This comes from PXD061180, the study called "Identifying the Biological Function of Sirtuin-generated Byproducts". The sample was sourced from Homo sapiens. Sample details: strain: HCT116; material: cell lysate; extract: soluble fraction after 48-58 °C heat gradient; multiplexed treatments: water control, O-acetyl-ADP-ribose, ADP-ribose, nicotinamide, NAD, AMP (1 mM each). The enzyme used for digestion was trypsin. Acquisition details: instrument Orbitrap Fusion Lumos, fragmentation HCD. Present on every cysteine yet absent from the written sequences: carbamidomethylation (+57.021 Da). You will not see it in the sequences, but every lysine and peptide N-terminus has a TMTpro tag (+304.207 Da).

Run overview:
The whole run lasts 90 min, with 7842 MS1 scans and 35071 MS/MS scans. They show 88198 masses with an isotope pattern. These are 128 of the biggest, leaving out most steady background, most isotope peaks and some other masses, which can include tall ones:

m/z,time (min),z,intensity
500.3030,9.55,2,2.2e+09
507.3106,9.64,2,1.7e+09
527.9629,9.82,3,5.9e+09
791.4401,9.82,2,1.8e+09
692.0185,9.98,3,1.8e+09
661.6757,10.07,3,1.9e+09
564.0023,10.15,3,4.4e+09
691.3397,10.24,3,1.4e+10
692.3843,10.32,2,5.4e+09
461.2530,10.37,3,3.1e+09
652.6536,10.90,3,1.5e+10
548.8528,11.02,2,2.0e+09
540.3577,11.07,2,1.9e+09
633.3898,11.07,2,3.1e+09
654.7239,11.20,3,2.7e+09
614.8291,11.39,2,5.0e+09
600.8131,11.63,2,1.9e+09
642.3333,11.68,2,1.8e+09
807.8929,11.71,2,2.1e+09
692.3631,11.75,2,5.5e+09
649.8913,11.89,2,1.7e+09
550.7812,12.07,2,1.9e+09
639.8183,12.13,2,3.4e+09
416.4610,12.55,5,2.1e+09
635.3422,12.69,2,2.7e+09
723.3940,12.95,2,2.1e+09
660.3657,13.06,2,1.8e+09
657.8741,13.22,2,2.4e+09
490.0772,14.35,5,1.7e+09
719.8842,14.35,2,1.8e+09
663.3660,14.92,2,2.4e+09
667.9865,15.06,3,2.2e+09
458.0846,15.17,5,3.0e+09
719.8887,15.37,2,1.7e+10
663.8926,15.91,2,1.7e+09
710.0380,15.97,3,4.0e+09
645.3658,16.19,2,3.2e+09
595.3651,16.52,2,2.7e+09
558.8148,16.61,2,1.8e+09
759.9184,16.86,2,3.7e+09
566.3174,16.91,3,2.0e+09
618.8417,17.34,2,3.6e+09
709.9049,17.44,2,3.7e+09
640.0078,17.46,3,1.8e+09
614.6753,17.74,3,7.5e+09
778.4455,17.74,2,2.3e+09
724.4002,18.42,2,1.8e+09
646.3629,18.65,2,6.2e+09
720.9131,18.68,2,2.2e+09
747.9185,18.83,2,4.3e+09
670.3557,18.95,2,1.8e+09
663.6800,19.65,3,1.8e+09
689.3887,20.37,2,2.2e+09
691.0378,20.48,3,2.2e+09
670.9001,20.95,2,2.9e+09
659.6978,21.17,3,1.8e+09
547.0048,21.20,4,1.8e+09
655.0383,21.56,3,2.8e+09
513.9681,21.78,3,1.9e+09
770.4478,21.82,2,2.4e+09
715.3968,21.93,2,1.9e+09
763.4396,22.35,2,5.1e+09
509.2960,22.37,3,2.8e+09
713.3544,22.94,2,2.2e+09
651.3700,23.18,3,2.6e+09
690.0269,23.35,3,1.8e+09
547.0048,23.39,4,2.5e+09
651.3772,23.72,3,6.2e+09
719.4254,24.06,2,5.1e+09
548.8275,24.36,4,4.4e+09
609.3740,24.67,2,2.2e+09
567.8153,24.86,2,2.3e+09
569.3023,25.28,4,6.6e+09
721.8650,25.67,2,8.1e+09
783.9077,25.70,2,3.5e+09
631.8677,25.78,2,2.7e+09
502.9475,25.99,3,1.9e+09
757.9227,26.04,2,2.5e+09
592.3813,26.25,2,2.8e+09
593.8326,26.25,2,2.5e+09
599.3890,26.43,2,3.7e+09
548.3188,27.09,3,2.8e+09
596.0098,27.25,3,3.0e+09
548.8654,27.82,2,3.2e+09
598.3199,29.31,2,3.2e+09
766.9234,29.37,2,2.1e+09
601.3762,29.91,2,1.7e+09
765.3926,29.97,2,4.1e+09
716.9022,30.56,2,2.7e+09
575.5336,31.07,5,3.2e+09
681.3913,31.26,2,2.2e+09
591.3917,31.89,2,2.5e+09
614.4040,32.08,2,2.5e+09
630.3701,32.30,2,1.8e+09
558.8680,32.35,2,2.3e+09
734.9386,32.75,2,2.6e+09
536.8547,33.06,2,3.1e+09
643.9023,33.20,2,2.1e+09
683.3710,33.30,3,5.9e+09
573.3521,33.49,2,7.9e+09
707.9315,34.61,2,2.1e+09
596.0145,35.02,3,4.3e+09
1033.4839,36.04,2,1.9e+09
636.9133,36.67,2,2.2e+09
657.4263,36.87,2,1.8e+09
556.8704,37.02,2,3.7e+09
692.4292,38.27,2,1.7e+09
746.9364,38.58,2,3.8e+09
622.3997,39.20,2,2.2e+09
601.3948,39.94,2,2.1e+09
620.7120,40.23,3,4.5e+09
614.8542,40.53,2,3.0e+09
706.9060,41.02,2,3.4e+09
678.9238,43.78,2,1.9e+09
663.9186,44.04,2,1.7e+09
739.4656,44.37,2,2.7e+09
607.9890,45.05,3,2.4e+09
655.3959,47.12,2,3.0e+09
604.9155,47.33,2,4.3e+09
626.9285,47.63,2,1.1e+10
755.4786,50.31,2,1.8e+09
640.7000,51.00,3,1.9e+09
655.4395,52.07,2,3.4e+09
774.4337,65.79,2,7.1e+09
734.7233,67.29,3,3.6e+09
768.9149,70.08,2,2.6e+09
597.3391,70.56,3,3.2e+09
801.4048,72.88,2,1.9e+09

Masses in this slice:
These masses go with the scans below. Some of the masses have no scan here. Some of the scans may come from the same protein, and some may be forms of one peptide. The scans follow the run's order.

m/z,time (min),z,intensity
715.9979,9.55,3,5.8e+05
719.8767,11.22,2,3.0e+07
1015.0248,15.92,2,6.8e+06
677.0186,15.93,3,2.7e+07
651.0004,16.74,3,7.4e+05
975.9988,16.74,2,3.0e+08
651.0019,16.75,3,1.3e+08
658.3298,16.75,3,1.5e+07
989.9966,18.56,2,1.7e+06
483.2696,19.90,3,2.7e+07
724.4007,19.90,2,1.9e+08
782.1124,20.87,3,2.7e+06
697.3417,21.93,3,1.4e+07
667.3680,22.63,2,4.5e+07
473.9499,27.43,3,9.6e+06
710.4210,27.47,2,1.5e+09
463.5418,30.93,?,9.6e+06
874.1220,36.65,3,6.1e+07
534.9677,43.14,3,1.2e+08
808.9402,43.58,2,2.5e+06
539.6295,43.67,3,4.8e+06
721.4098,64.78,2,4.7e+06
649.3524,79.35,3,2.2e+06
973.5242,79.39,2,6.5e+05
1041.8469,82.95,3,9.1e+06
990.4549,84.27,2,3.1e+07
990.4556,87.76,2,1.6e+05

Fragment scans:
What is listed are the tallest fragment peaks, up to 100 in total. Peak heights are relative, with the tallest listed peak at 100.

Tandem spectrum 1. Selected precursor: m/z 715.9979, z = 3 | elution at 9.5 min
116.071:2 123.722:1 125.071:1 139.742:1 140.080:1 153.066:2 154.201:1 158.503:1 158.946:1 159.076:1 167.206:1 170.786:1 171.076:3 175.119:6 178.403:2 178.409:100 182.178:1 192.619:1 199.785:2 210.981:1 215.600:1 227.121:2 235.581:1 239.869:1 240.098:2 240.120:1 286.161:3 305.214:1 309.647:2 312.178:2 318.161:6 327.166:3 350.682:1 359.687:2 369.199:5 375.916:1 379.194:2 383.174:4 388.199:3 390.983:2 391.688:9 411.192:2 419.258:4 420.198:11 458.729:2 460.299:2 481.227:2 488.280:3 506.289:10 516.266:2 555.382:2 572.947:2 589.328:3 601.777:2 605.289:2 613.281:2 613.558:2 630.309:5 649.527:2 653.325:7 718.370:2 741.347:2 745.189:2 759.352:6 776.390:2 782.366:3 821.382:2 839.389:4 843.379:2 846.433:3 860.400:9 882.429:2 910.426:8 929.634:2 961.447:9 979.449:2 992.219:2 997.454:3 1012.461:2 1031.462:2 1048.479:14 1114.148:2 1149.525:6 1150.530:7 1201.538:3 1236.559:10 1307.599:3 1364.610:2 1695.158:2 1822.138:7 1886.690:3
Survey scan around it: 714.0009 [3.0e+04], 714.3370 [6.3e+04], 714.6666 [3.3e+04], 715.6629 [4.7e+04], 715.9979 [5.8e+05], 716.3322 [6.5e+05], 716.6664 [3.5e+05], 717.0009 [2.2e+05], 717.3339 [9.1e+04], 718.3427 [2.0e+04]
Peptide candidates:
#1 NSM[Oxidation]EGASTSTTENFGHR 99%
Fragment ions: {"y1": 175.12, "y2": 312.18, "y3": 369.20, "y4": 516.27, "y5": 630.31, "y6": 759.35, "y7": 860.40, "y8": 961.45, "y8++": 481.23, "y9": 1048.48, "y10": 1149.53, "y11": 1236.56, "y12": 1307.60, "y13": 1364.61, "b1": 419.26, "b2": 506.29, "b3": 653.33, "b4": 782.37, "b5": 839.39, "b6": 910.43, "b7": 997.45, "y5-NH3": 613.28, "y6-H2O": 741.35, "y7-NH3": 843.38, "y9-NH3": 1031.46, "b2-H2O": 488.28, "b3-CH4SO": 589.33, "b4-CH4SO": 718.37, "b5-H2O": 821.38, "b7-H2O": 979.45, "a6": 882.43, "cleaved tag": 305.21, "y10 isotope": 1150.53}

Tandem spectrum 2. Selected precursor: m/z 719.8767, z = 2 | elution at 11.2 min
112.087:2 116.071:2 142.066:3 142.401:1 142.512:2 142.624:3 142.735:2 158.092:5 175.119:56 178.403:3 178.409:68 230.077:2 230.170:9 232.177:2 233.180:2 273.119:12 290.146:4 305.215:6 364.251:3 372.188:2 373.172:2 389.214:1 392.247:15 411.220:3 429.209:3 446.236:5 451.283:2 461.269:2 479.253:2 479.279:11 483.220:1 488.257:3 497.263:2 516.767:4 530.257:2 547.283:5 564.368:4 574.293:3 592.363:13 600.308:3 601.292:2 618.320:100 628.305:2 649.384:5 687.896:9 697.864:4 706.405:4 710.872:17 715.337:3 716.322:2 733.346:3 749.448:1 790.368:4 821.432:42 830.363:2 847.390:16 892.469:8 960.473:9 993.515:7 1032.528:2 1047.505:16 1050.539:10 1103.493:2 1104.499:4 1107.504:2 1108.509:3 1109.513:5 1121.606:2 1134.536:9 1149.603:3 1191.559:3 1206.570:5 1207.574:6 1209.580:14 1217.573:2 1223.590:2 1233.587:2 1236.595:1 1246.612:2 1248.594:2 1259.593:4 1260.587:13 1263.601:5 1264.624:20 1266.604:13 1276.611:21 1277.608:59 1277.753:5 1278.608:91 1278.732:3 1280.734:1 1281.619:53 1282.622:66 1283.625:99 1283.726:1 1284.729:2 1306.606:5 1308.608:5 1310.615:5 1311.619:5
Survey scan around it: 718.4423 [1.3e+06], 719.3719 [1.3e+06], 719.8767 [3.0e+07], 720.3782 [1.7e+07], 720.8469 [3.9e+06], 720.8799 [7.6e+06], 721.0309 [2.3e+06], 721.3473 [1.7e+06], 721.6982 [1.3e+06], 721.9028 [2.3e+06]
Peptide candidates:
#1 SSLGGDATGVDR 99%
Fragment ions: {"y1": 175.12, "y2": 290.15, "y3": 389.21, "y4": 446.24, "y5": 547.28, "y6": 618.32, "y7": 733.35, "y8": 790.37, "y9": 847.39, "y10": 960.47, "y11": 1047.51, "b1": 392.25, "b2": 479.28, "b3": 592.36, "b4": 649.38, "b5": 706.41, "b6": 821.43, "b7": 892.47, "b8": 993.52, "b9": 1050.54, "b10": 1149.60, "b11": 1264.62, "y1-NH3": 158.09, "y2-NH3": 273.12, "y3-NH3": 372.19, "y4-NH3": 429.21, "y5-NH3": 530.26, "y6-H2O": 600.31, "y6-NH3": 601.29, "y7-H2O": 715.34, "y7-NH3": 716.32, "y9-NH3": 830.36, "b2-H2O": 461.27, "b9-H2O": 1032.53, "b11-H2O": 1246.61, "a1": 364.25, "a2": 451.28, "a3": 564.37, "a10": 1121.61, "precursor-H2O++": 710.87, "int. GGD": 230.08, "int. TGVD": 373.17, "imm R-NH3": 112.09, "cleaved tag": 305.22}

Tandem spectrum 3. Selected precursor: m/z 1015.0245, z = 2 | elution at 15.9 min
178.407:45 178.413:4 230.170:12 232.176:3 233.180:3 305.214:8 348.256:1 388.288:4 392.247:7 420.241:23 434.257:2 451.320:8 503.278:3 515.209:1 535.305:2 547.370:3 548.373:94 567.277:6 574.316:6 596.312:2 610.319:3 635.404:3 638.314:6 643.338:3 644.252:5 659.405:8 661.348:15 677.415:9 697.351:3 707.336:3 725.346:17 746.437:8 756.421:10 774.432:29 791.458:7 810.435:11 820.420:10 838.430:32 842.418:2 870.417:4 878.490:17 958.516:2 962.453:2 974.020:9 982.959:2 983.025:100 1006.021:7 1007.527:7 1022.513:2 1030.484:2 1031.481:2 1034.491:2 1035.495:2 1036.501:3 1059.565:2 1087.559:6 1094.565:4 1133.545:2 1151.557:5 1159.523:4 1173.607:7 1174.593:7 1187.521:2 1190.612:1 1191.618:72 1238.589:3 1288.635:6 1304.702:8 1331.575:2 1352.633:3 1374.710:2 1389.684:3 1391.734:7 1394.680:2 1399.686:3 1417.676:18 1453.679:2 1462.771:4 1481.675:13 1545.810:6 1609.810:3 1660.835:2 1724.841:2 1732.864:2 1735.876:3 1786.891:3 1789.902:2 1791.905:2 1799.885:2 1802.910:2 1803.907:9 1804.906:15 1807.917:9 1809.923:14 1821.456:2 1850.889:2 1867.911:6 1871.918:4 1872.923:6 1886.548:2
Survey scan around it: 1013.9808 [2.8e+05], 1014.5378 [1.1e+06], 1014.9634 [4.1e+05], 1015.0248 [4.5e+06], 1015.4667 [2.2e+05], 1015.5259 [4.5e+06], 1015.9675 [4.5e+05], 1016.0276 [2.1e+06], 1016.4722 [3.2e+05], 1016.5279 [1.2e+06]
Peptide candidates:
#1 DM[Oxidation]ASLPSESNEPK 99%
Fragment ions: {"y1": 451.32, "y2": 548.37, "y3": 677.42, "y4": 791.46, "y5": 878.49, "y6": 1007.53, "y7": 1094.57, "y8": 1191.62, "y8++": 596.31, "y9": 1304.70, "y10": 1391.73, "y11": 1462.77, "y12": 1609.81, "b1": 420.24, "b2": 567.28, "b3": 638.31, "b4": 725.35, "b5": 838.43, "b7": 1022.51, "b8": 1151.56, "b9": 1238.59, "b10": 1352.63, "b11": 1481.68, "y3-H2O": 659.41, "y4-NH3": 774.43, "y8-H2O": 1173.61, "y8-NH3": 1174.59, "y10-NH3": 1374.71, "y12-CH4SO": 1545.81, "b2-CH4SO": 503.28, "b3-CH4SO": 574.32, "b4-CH4SO": 661.35, "b4-H2O": 707.34, "b5-H2O": 820.42, "b7-CH4SO": 958.52, "b8-CH4SO": 1087.56, "b8-H2O": 1133.55, "b10-CH4SO": 1288.64, "b11-CH4SO": 1417.68, "a1": 392.25, "a3": 610.32, "a4": 697.35, "a5": 810.44, "a11": 1453.68, "precursor-CH4SO++": 983.03, "precursor-H2O++": 1006.02, "int. PSESN": 515.21, "int. PSESNE": 644.25, "cleaved tag": 305.21}

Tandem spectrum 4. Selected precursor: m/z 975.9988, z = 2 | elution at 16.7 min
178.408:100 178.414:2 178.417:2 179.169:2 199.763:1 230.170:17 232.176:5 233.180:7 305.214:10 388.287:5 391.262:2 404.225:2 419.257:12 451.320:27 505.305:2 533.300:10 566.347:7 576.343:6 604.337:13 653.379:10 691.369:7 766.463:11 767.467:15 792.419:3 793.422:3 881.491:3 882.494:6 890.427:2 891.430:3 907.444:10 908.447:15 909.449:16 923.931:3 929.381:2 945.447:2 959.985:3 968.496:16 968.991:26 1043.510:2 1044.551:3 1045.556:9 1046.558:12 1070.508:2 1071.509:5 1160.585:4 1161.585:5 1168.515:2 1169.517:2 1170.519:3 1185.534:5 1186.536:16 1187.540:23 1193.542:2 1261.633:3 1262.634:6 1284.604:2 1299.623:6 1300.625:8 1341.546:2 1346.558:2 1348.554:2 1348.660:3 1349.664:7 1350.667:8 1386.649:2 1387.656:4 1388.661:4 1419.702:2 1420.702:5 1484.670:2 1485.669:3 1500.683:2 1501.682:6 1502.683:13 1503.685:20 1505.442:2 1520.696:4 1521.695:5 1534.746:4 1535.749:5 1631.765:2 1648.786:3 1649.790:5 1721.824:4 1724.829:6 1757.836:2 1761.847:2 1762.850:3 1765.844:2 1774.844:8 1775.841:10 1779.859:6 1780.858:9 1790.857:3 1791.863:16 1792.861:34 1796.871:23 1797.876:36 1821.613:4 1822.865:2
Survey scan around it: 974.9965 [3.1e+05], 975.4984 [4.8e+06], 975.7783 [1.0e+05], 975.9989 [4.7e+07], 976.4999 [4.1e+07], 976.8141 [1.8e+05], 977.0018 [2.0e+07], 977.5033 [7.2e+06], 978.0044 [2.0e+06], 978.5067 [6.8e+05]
Peptide candidates:
#1 NNASTDYDLSDK 99%
Fragment ions: {"y1": 451.32, "y2": 566.35, "y3": 653.38, "y4": 766.46, "y5": 881.49, "y6": 1044.55, "b1": 419.26, "b2": 533.30, "b3": 604.34, "b4": 691.37, "b5": 792.42, "b6": 907.44, "b7": 1070.51, "b8": 1185.53, "b11": 1500.68, "b8-NH3": 1168.52, "a1": 391.26, "a2": 505.31, "a3": 576.34, "cleaved tag": 305.21, "b8-NH3 isotope": 1169.52}

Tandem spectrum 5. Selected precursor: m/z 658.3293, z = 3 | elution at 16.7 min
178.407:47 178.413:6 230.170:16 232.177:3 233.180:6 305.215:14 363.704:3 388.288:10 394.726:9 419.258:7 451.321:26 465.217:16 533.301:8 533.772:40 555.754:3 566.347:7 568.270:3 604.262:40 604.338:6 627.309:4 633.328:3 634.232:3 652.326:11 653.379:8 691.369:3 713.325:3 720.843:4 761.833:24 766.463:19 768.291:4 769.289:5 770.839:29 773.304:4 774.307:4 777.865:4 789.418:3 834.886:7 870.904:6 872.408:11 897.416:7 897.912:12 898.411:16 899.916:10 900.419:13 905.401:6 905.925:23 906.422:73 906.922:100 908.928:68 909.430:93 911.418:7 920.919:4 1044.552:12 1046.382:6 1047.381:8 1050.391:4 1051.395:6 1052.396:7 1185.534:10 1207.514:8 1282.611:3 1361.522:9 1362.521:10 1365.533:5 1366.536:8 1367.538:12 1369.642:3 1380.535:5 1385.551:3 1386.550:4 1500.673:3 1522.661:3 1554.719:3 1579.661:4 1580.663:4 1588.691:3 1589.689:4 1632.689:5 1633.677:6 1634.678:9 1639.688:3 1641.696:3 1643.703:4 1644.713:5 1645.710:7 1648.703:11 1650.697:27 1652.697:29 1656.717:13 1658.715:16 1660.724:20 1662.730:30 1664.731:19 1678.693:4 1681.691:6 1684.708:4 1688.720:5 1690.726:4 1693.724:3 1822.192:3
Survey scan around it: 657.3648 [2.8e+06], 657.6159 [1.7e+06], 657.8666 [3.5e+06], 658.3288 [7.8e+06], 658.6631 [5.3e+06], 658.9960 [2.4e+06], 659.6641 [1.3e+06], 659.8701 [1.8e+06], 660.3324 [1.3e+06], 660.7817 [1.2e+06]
Peptide candidates:
#1 NNASTDYDLSDK, carrying a sodium ion in place of a proton (+21.982 Da) at an undetermined site 40%
Fragment ions: {"y1": 451.32, "y2": 566.35, "y3": 653.38, "y4": 766.46, "y6": 1044.55, "y8": 1282.61, "y9": 1369.64, "y10++": 720.84, "y11": 1554.72, "y11++": 777.87, "b1": 419.26, "b2": 533.30, "b3": 604.34, "b4": 691.37, "b8": 1207.51, "b11": 1522.66, "b6-H2O": 911.42, "precursor-H2O+++": 652.33, "cleaved tag": 305.22}

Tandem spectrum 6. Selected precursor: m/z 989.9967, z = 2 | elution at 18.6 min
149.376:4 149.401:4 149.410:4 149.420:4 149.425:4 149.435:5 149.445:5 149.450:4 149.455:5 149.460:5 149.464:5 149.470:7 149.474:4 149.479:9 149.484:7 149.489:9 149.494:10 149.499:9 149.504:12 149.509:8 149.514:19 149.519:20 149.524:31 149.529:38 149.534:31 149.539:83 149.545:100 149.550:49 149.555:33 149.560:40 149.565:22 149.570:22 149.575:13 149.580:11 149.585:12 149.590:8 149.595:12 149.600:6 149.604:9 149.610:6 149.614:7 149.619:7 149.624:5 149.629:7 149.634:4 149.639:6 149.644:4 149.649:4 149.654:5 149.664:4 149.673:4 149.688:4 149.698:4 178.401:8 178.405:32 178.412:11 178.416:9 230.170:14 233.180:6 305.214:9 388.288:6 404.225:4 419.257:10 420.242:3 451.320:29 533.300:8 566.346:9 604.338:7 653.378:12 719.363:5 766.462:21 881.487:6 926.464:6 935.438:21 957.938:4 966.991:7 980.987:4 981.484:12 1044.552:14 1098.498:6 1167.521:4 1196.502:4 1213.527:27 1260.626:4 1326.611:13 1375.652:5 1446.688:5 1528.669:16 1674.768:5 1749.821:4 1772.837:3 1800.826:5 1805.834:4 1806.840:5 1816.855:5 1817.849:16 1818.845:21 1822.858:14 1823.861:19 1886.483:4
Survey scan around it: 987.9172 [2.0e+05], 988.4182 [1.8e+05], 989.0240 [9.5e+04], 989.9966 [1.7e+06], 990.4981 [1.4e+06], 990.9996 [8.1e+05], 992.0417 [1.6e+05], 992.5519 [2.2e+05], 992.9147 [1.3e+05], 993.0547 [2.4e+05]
Relative to scan 4, the neutral mass is about 28.00 Da heavier. Shared peaks include that scan's b2, b3, y1, y2, y3, y4, y5 and y6. Moved by the same mass: scan 4's b4 to 719.36, b6 to 935.44, b7 to 1098.50, b8 to 1213.53, b11 to 1528.67.
Peptide candidates:
#1 NNAS[Formyl]TDYDLSDK 90%
Fragment ions: {"y1": 451.32, "y2": 566.35, "y3": 653.38, "y4": 766.46, "y5": 881.49, "y6": 1044.55, "y8": 1260.63, "y9": 1375.65, "y10": 1446.69, "b1": 419.26, "b2": 533.30, "b3": 604.34, "b4": 719.36, "b6": 935.44, "b7": 1098.50, "b8": 1213.53, "b9": 1326.61, "b11": 1528.67, "b8-NH3": 1196.50, "precursor-H2O++": 980.99, "precursor-NH3++": 981.48, "cleaved tag": 305.21}

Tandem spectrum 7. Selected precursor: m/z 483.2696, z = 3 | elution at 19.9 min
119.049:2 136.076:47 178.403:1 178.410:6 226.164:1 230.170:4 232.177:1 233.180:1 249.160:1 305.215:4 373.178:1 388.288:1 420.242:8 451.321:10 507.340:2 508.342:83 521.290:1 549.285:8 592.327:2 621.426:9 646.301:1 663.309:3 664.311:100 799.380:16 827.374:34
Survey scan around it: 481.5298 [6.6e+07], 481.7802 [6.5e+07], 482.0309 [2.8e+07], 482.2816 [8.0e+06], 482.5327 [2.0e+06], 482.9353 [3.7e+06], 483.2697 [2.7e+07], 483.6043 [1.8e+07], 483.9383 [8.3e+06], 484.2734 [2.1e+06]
Peptide candidates:
#1 DEDYLGK 99%
Fragment ions: {"y1": 451.32, "y1++": 226.16, "y2": 508.34, "y3": 621.43, "b1": 420.24, "b2": 549.29, "b3": 664.31, "b4": 827.37, "b3-H2O": 646.30, "a2": 521.29, "a4": 799.38, "imm Y": 136.08, "cleaved tag": 305.22}

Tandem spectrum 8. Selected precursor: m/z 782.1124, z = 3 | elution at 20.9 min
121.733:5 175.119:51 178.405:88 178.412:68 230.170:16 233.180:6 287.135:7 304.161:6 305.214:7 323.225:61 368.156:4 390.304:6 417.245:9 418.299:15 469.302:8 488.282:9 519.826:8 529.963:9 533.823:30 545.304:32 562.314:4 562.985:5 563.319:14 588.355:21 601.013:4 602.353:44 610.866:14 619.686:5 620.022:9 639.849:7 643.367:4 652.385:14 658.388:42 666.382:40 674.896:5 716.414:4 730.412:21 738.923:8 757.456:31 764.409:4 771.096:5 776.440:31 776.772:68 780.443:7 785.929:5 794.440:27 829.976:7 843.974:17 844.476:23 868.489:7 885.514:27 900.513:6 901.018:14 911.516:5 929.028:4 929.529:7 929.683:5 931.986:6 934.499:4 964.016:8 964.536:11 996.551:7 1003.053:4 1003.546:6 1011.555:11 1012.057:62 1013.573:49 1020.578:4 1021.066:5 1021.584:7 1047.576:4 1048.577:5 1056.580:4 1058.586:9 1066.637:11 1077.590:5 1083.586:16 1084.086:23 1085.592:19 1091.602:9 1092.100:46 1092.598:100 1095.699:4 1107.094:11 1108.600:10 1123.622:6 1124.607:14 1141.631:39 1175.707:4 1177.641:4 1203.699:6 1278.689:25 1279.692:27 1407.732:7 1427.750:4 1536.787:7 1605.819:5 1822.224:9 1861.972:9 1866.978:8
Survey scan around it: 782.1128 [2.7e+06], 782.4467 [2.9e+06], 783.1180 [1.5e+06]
Peptide candidates: none found

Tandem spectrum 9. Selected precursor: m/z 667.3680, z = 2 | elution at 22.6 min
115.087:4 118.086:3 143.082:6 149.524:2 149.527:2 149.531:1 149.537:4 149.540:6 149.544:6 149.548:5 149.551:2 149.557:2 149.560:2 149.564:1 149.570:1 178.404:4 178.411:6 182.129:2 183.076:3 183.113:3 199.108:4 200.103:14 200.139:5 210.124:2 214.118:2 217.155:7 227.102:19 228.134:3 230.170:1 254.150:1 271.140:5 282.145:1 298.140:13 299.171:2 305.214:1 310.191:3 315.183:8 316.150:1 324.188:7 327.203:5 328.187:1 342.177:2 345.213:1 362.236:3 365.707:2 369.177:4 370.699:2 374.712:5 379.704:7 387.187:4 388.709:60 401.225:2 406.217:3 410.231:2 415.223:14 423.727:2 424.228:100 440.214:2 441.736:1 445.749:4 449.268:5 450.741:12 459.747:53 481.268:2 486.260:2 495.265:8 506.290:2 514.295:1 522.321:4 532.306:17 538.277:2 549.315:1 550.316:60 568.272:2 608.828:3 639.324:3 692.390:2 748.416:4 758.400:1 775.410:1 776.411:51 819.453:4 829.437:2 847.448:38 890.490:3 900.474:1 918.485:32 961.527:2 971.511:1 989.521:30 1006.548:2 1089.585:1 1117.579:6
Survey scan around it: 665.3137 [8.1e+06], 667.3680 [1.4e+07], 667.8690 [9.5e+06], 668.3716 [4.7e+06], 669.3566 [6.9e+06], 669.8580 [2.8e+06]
Peptide candidates:
#1 GSTPEAAAQVV 99%
Fragment ions: {"y1": 118.09, "y2": 217.16, "y3": 345.21, "b1": 362.24, "b2": 449.27, "b3": 550.32, "b5": 776.41, "b6": 847.45, "b7": 918.49, "b8": 989.52, "b9": 1117.58, "y3-H2O": 327.20, "y3-NH3": 328.19, "b3-H2O": 532.31, "b5-H2O": 758.40, "b6-H2O": 829.44, "b7-H2O": 900.47, "b8-H2O": 971.51, "a3": 522.32, "a5": 748.42, "a6": 819.45, "a7": 890.49, "a8": 961.53, "a9": 1089.59, "int. AAA": 214.12, "int. AAQ": 271.14, "int. PEA": 298.14, "int. AQV": 299.17, "int. AAAQ": 342.18, "int. PEAA": 369.18, "int. PEAAA": 440.21, "int. PEAAAQ": 568.27, "cleaved tag": 305.21}

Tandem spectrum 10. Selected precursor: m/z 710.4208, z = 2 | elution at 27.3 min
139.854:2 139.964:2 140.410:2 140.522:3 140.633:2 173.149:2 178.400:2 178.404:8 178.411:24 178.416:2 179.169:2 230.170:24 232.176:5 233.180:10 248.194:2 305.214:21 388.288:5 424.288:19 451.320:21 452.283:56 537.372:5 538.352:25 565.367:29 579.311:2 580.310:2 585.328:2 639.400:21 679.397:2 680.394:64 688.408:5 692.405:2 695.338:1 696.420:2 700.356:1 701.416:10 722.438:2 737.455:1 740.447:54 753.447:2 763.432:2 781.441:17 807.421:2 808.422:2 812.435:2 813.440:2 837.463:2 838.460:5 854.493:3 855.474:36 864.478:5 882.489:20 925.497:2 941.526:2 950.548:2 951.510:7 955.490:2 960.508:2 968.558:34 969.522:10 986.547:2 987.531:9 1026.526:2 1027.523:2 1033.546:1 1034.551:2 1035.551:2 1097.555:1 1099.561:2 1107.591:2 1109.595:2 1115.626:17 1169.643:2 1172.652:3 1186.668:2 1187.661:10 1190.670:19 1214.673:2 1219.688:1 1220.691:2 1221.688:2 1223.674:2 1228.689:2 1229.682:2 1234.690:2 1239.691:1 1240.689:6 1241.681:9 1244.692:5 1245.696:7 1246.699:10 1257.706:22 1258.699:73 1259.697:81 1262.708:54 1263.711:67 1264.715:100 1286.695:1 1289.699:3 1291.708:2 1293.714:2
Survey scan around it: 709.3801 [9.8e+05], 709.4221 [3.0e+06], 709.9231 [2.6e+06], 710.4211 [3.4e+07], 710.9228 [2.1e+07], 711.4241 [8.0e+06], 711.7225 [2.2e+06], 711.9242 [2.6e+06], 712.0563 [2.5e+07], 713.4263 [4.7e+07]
Peptide candidates:
#1 FIDTTSK 99%
Fragment ions: {"y1": 451.32, "y2": 538.35, "y3": 639.40, "y4": 740.45, "y5": 855.47, "y6": 968.56, "b1": 452.28, "b2": 565.37, "b3": 680.39, "b4": 781.44, "b5": 882.49, "b6": 969.52, "y4-H2O": 722.44, "y5-H2O": 837.46, "y6-H2O": 950.55, "b4-H2O": 763.43, "b5-H2O": 864.48, "b6-H2O": 951.51, "a1": 424.29, "a2": 537.37, "a4": 753.45, "a5": 854.49, "a6": 941.53, "precursor-H2O++": 701.42, "cleaved tag": 305.21}

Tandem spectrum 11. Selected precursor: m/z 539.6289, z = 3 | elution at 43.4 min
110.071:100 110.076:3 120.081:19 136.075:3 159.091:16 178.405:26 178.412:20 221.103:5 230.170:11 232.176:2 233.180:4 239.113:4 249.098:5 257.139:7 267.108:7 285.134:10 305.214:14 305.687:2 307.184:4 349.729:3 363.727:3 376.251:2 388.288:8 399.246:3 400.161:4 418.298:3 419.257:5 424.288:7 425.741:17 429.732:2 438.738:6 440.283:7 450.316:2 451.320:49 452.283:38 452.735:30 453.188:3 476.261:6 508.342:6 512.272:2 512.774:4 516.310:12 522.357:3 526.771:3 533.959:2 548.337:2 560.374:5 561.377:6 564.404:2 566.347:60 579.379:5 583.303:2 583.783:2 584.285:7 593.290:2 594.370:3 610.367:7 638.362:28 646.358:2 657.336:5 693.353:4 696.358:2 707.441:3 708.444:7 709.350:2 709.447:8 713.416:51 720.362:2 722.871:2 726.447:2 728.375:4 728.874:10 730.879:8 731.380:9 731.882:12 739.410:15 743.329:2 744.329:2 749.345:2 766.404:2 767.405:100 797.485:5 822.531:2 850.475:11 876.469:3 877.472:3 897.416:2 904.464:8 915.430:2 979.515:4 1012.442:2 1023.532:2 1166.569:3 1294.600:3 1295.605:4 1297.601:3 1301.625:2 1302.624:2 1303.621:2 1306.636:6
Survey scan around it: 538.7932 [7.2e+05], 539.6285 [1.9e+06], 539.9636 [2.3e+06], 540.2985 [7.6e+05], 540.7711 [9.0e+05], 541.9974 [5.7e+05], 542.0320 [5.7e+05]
Peptide candidates:
#1 FWEHFDK 99%
Fragment ions: {"y1": 451.32, "y2": 566.35, "y3": 713.42, "y4": 850.48, "y4++": 425.74, "y5": 979.52, "y6++": 583.30, "b1": 452.28, "b2": 638.36, "b3": 767.41, "b4": 904.46, "b4++": 452.74, "b6": 1166.57, "b6++": 583.78, "y2-H2O": 548.34, "a1": 424.29, "a2": 610.37, "a3": 739.41, "a4": 876.47, "precursor-NH3+++": 533.96, "int. EH-CO": 239.11, "int. EH-H2O": 249.10, "int. HF-CO": 257.14, "int. EH": 267.11, "int. HF": 285.13, "int. HFD": 400.16, "int. WEH": 453.19, "imm H": 110.07, "imm F": 120.08, "imm W": 159.09, "cleaved tag": 305.21}

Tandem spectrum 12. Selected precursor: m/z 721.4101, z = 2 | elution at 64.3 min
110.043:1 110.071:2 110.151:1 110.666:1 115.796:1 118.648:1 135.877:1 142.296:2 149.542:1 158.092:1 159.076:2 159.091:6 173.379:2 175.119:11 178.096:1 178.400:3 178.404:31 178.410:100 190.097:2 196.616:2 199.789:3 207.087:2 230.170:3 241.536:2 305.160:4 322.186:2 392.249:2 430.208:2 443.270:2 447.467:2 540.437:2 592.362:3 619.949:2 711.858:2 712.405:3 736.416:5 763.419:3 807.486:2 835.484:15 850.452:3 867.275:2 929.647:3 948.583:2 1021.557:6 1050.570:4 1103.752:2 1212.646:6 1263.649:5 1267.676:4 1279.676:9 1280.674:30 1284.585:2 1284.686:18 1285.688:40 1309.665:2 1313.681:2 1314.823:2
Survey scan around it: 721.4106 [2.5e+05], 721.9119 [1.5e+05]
Peptide candidates:
#1 SSISGVWVFR 99%
Fragment ions: {"y1": 175.12, "y2": 322.19, "y6": 763.42, "y7": 850.45, "y9": 1050.57, "b1": 392.25, "b3": 592.36, "b5": 736.42, "b6": 835.48, "b7": 1021.56, "b9": 1267.68, "y1-NH3": 158.09, "y2-NH3": 305.16, "a6": 807.49, "precursor-H2O++": 712.41, "imm W": 159.09}

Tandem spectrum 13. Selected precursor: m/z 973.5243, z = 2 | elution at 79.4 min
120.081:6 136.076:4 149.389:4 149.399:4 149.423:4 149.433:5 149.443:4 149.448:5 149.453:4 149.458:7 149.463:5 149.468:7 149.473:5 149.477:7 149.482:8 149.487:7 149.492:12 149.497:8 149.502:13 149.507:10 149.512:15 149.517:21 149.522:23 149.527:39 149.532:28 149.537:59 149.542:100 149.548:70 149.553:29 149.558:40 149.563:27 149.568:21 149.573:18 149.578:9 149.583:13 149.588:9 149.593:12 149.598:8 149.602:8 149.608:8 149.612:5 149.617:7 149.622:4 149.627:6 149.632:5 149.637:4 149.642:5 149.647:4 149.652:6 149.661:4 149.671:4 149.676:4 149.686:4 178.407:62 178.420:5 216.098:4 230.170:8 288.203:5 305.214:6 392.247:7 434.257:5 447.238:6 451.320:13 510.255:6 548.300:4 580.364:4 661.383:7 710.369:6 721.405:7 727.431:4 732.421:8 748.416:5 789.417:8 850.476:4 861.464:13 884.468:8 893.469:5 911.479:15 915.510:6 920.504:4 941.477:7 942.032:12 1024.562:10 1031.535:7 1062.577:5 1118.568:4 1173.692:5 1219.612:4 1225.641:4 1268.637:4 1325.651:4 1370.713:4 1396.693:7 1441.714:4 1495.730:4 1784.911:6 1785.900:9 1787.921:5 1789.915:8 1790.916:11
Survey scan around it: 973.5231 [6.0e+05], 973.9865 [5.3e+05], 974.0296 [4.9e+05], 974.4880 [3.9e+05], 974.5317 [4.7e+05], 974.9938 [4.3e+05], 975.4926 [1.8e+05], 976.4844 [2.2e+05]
Peptide candidates:
#1 SLSEYFSTFEK 90%
Fragment ions: {"y1": 451.32, "y2": 580.36, "y3": 727.43, "y5": 915.51, "y6": 1062.58, "y7": 1225.64, "y9": 1441.71, "b1": 392.25, "b4": 721.41, "b5": 884.47, "b6": 1031.54, "b7": 1118.57, "b8": 1219.61, "b10": 1495.73, "imm F": 120.08, "imm Y": 136.08, "cleaved tag": 305.21}

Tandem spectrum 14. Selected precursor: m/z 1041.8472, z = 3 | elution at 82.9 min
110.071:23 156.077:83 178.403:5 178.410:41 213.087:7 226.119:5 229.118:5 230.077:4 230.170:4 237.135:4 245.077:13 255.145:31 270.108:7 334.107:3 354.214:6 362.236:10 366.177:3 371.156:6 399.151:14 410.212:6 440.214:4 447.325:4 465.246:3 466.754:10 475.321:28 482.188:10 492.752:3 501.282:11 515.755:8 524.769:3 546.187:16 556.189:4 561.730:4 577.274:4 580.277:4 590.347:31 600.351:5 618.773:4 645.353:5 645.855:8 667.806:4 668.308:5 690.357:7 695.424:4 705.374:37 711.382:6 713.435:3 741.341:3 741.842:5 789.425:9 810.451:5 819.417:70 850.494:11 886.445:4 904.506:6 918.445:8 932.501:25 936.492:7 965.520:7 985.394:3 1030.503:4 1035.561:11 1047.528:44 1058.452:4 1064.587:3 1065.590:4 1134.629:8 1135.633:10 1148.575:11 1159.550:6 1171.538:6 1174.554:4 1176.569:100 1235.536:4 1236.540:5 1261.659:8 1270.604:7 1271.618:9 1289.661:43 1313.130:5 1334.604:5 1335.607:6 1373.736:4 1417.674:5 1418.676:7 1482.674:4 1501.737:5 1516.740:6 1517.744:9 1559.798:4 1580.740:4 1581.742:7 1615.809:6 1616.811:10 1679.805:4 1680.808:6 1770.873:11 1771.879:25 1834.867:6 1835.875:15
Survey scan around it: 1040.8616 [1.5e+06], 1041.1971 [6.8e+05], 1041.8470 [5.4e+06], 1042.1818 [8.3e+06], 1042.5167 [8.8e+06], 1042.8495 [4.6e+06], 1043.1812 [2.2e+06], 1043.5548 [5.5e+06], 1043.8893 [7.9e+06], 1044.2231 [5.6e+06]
Peptide candidates:
#1 GIDDNLDEIPDGEM[Oxidation]PQVDHLVFVVH 99%
Fragment ions: {"y1": 156.08, "y2": 255.15, "y3": 354.21, "y4": 501.28, "y5": 600.35, "y6": 713.44, "y7": 850.49, "y8": 965.52, "y9": 1064.59, "y11++": 645.35, "b1": 362.24, "b2": 475.32, "b3": 590.35, "b4": 705.37, "b5": 819.42, "b6": 932.50, "b7": 1047.53, "b8": 1176.57, "b9": 1289.66, "b11": 1501.74, "y2-H2O": 237.14, "y16-CH4SO": 1770.87, "b7-NH3": 1030.50, "b8-NH3": 1159.55, "a2": 447.33, "a6": 904.51, "a8": 1148.58, "a9": 1261.66, "int. PD": 213.09, "int. PQ": 226.12, "int. ID": 229.12, "int. DN": 230.08, "int. DE": 245.08, "int. PDG": 270.11, "int. GEM[Oxidation]": 334.11, "int. DHL": 366.18, "int. PDGE": 399.15, "int. PQVD": 440.21, "int. VDHL": 465.25, "int. PDGEM[Oxidation]": 546.19, "int. PQVDH": 577.27, "int. PQVDHL": 690.36, "imm H": 110.07, "y9 isotope": 1065.59}

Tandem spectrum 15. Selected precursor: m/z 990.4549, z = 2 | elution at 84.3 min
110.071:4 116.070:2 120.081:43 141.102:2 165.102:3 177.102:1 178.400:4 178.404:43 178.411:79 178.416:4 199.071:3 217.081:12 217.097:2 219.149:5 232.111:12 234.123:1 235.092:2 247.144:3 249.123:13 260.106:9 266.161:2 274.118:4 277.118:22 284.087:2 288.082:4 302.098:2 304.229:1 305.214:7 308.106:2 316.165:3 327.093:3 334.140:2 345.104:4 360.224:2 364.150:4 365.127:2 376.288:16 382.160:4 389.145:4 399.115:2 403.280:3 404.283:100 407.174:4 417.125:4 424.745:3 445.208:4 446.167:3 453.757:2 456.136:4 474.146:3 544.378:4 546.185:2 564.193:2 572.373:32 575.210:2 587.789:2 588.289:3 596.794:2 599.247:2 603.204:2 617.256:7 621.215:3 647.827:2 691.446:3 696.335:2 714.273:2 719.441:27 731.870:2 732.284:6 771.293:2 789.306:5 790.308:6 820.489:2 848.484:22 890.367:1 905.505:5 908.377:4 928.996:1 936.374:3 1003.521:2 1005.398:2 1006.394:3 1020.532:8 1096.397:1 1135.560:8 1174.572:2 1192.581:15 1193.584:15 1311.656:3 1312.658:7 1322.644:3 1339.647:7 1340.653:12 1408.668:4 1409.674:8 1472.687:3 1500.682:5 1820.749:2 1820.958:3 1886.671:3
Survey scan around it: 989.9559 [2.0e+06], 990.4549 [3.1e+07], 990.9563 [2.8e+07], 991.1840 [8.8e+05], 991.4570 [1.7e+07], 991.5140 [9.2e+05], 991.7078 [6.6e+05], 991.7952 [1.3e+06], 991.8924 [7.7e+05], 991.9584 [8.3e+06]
Peptide candidates:
#1 VPAFEGDDGFCVFES 99%
Fragment ions: {"y2": 235.09, "y3": 382.16, "b1": 404.28, "b3": 572.37, "b4": 719.44, "b5": 848.48, "b6": 905.51, "b7": 1020.53, "b8": 1135.56, "b9": 1192.58, "b10": 1339.65, "y2-H2O": 217.08, "y3-H2O": 364.15, "b9-H2O": 1174.57, "a1": 376.29, "a3": 544.38, "a4": 691.45, "a5": 820.49, "a10": 1311.66, "int. VF-CO": 219.15, "int. CV-CO": 232.11, "int. VF": 247.14, "int. FE-CO": 249.12, "int. CV": 260.11, "int. FE": 277.12, "int. EGD-H2O": 284.09, "int. GDD": 288.08, "int. EGD": 302.10, "int. FC": 308.11, "int. PAF": 316.17, "int. FEG": 334.14, "int. GDDG": 345.10, "int. GFC": 365.13, "int. FCV": 407.17, "int. EGDD": 417.13, "int. PAFE": 445.21, "int. PAFEGD": 617.26, "imm F": 120.08, "cleaved tag": 305.21, "b9 isotope": 1193.58}

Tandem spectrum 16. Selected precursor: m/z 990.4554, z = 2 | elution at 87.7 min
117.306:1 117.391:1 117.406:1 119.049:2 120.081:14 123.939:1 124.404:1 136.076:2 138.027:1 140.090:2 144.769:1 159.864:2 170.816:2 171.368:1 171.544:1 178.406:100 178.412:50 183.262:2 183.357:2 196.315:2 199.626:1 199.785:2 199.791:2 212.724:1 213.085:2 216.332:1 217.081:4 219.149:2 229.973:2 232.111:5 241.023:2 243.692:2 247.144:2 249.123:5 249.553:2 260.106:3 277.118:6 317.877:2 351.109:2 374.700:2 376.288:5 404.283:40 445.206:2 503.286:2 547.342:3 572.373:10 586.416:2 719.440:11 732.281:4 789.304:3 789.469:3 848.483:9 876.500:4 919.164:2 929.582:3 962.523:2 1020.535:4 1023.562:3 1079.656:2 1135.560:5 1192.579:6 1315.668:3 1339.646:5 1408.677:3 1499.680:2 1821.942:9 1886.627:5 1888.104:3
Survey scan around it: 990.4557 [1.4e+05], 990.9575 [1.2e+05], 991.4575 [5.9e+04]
Same precursor as scan 15, but 3 min later. Recurring here: that scan's b1, b3, b4, b5, b7, b8, b9 and b10.
Peptide candidates:
#1 VPAFEGDDGFCVFES 99%
Fragment ions: {"b1": 404.28, "b3": 572.37, "b4": 719.44, "b5": 848.48, "b7": 1020.54, "b8": 1135.56, "b9": 1192.58, "b10": 1339.65, "b11": 1499.68, "y2-H2O": 217.08, "a1": 376.29, "int. PAFE": 445.21, "imm F": 120.08}

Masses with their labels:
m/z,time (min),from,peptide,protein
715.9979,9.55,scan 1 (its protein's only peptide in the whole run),NSM[Oxidation]EGASTSTTENFGHR,FBXO11 (rests on one peptide)
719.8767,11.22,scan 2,SSLGGDATGVDR,SEC23IP
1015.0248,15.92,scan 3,DM[Oxidation]ASLPSESNEPK,SEC23IP
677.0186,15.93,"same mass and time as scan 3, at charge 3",DM[Oxidation]ASLPSESNEPK,SEC23IP
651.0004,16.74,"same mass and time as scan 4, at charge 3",NNASTDYDLSDK,RPL3
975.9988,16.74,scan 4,NNASTDYDLSDK,RPL3
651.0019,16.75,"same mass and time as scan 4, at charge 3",NNASTDYDLSDK,RPL3
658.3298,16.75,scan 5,"NNASTDYDLSDK, carrying a sodium ion in place of a proton (+21.982 Da) at an undetermined site (only a guess)","RPL3, if the peptide is right"
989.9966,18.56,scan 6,NNAS[Formyl]TDYDLSDK,RPL3
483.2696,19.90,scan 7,DEDYLGK,SEC23IP
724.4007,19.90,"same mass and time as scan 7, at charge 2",DEDYLGK,SEC23IP
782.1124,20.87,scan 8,unassigned,-
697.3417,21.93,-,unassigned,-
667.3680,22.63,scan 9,GSTPEAAAQVV,EEF1G
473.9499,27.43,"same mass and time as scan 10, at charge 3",FIDTTSK,RPL3 (or a close relative)
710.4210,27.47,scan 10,FIDTTSK,RPL3 (or a close relative)
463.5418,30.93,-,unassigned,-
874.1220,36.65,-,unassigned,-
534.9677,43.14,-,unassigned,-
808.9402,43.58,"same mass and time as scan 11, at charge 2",FWEHFDK,EEF1G
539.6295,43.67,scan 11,FWEHFDK,EEF1G
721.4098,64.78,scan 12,SSISGVWVFR,EEF1G
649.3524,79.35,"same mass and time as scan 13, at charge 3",SLSEYFSTFEK,SEC23IP
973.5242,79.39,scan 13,SLSEYFSTFEK,SEC23IP
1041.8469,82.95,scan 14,GIDDNLDEIPDGEM[Oxidation]PQVDHLVFVVH,SEC23IP
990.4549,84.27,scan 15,VPAFEGDDGFCVFES,EEF1G
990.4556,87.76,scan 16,VPAFEGDDGFCVFES,EEF1G

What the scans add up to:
- Scans 2, 3, 7, 13 and 14: 5 peptides of SEC23-interacting protein (SEC23IP, Q9Y6Y8). These scans cover residues 427-451, 504-515, 657-667, 734-746 and 932-938 of its 1000 residues.
- Scans 4, 6 and 10: 2 peptides of Large ribosomal subunit protein uL3 (RPL3, P39023). These scans cover residues 301-312 and 367-373 of its 403 residues. 1 of the peptides could also come from a close relative. Scan 5 may belong here too.
- Scans 9, 11, 12, 15 and 16: 4 peptides of Elongation factor 1-gamma (EEF1G, P26641). These scans cover residues 58-72, 86-96, 310-316 and 369-378 of its 437 residues.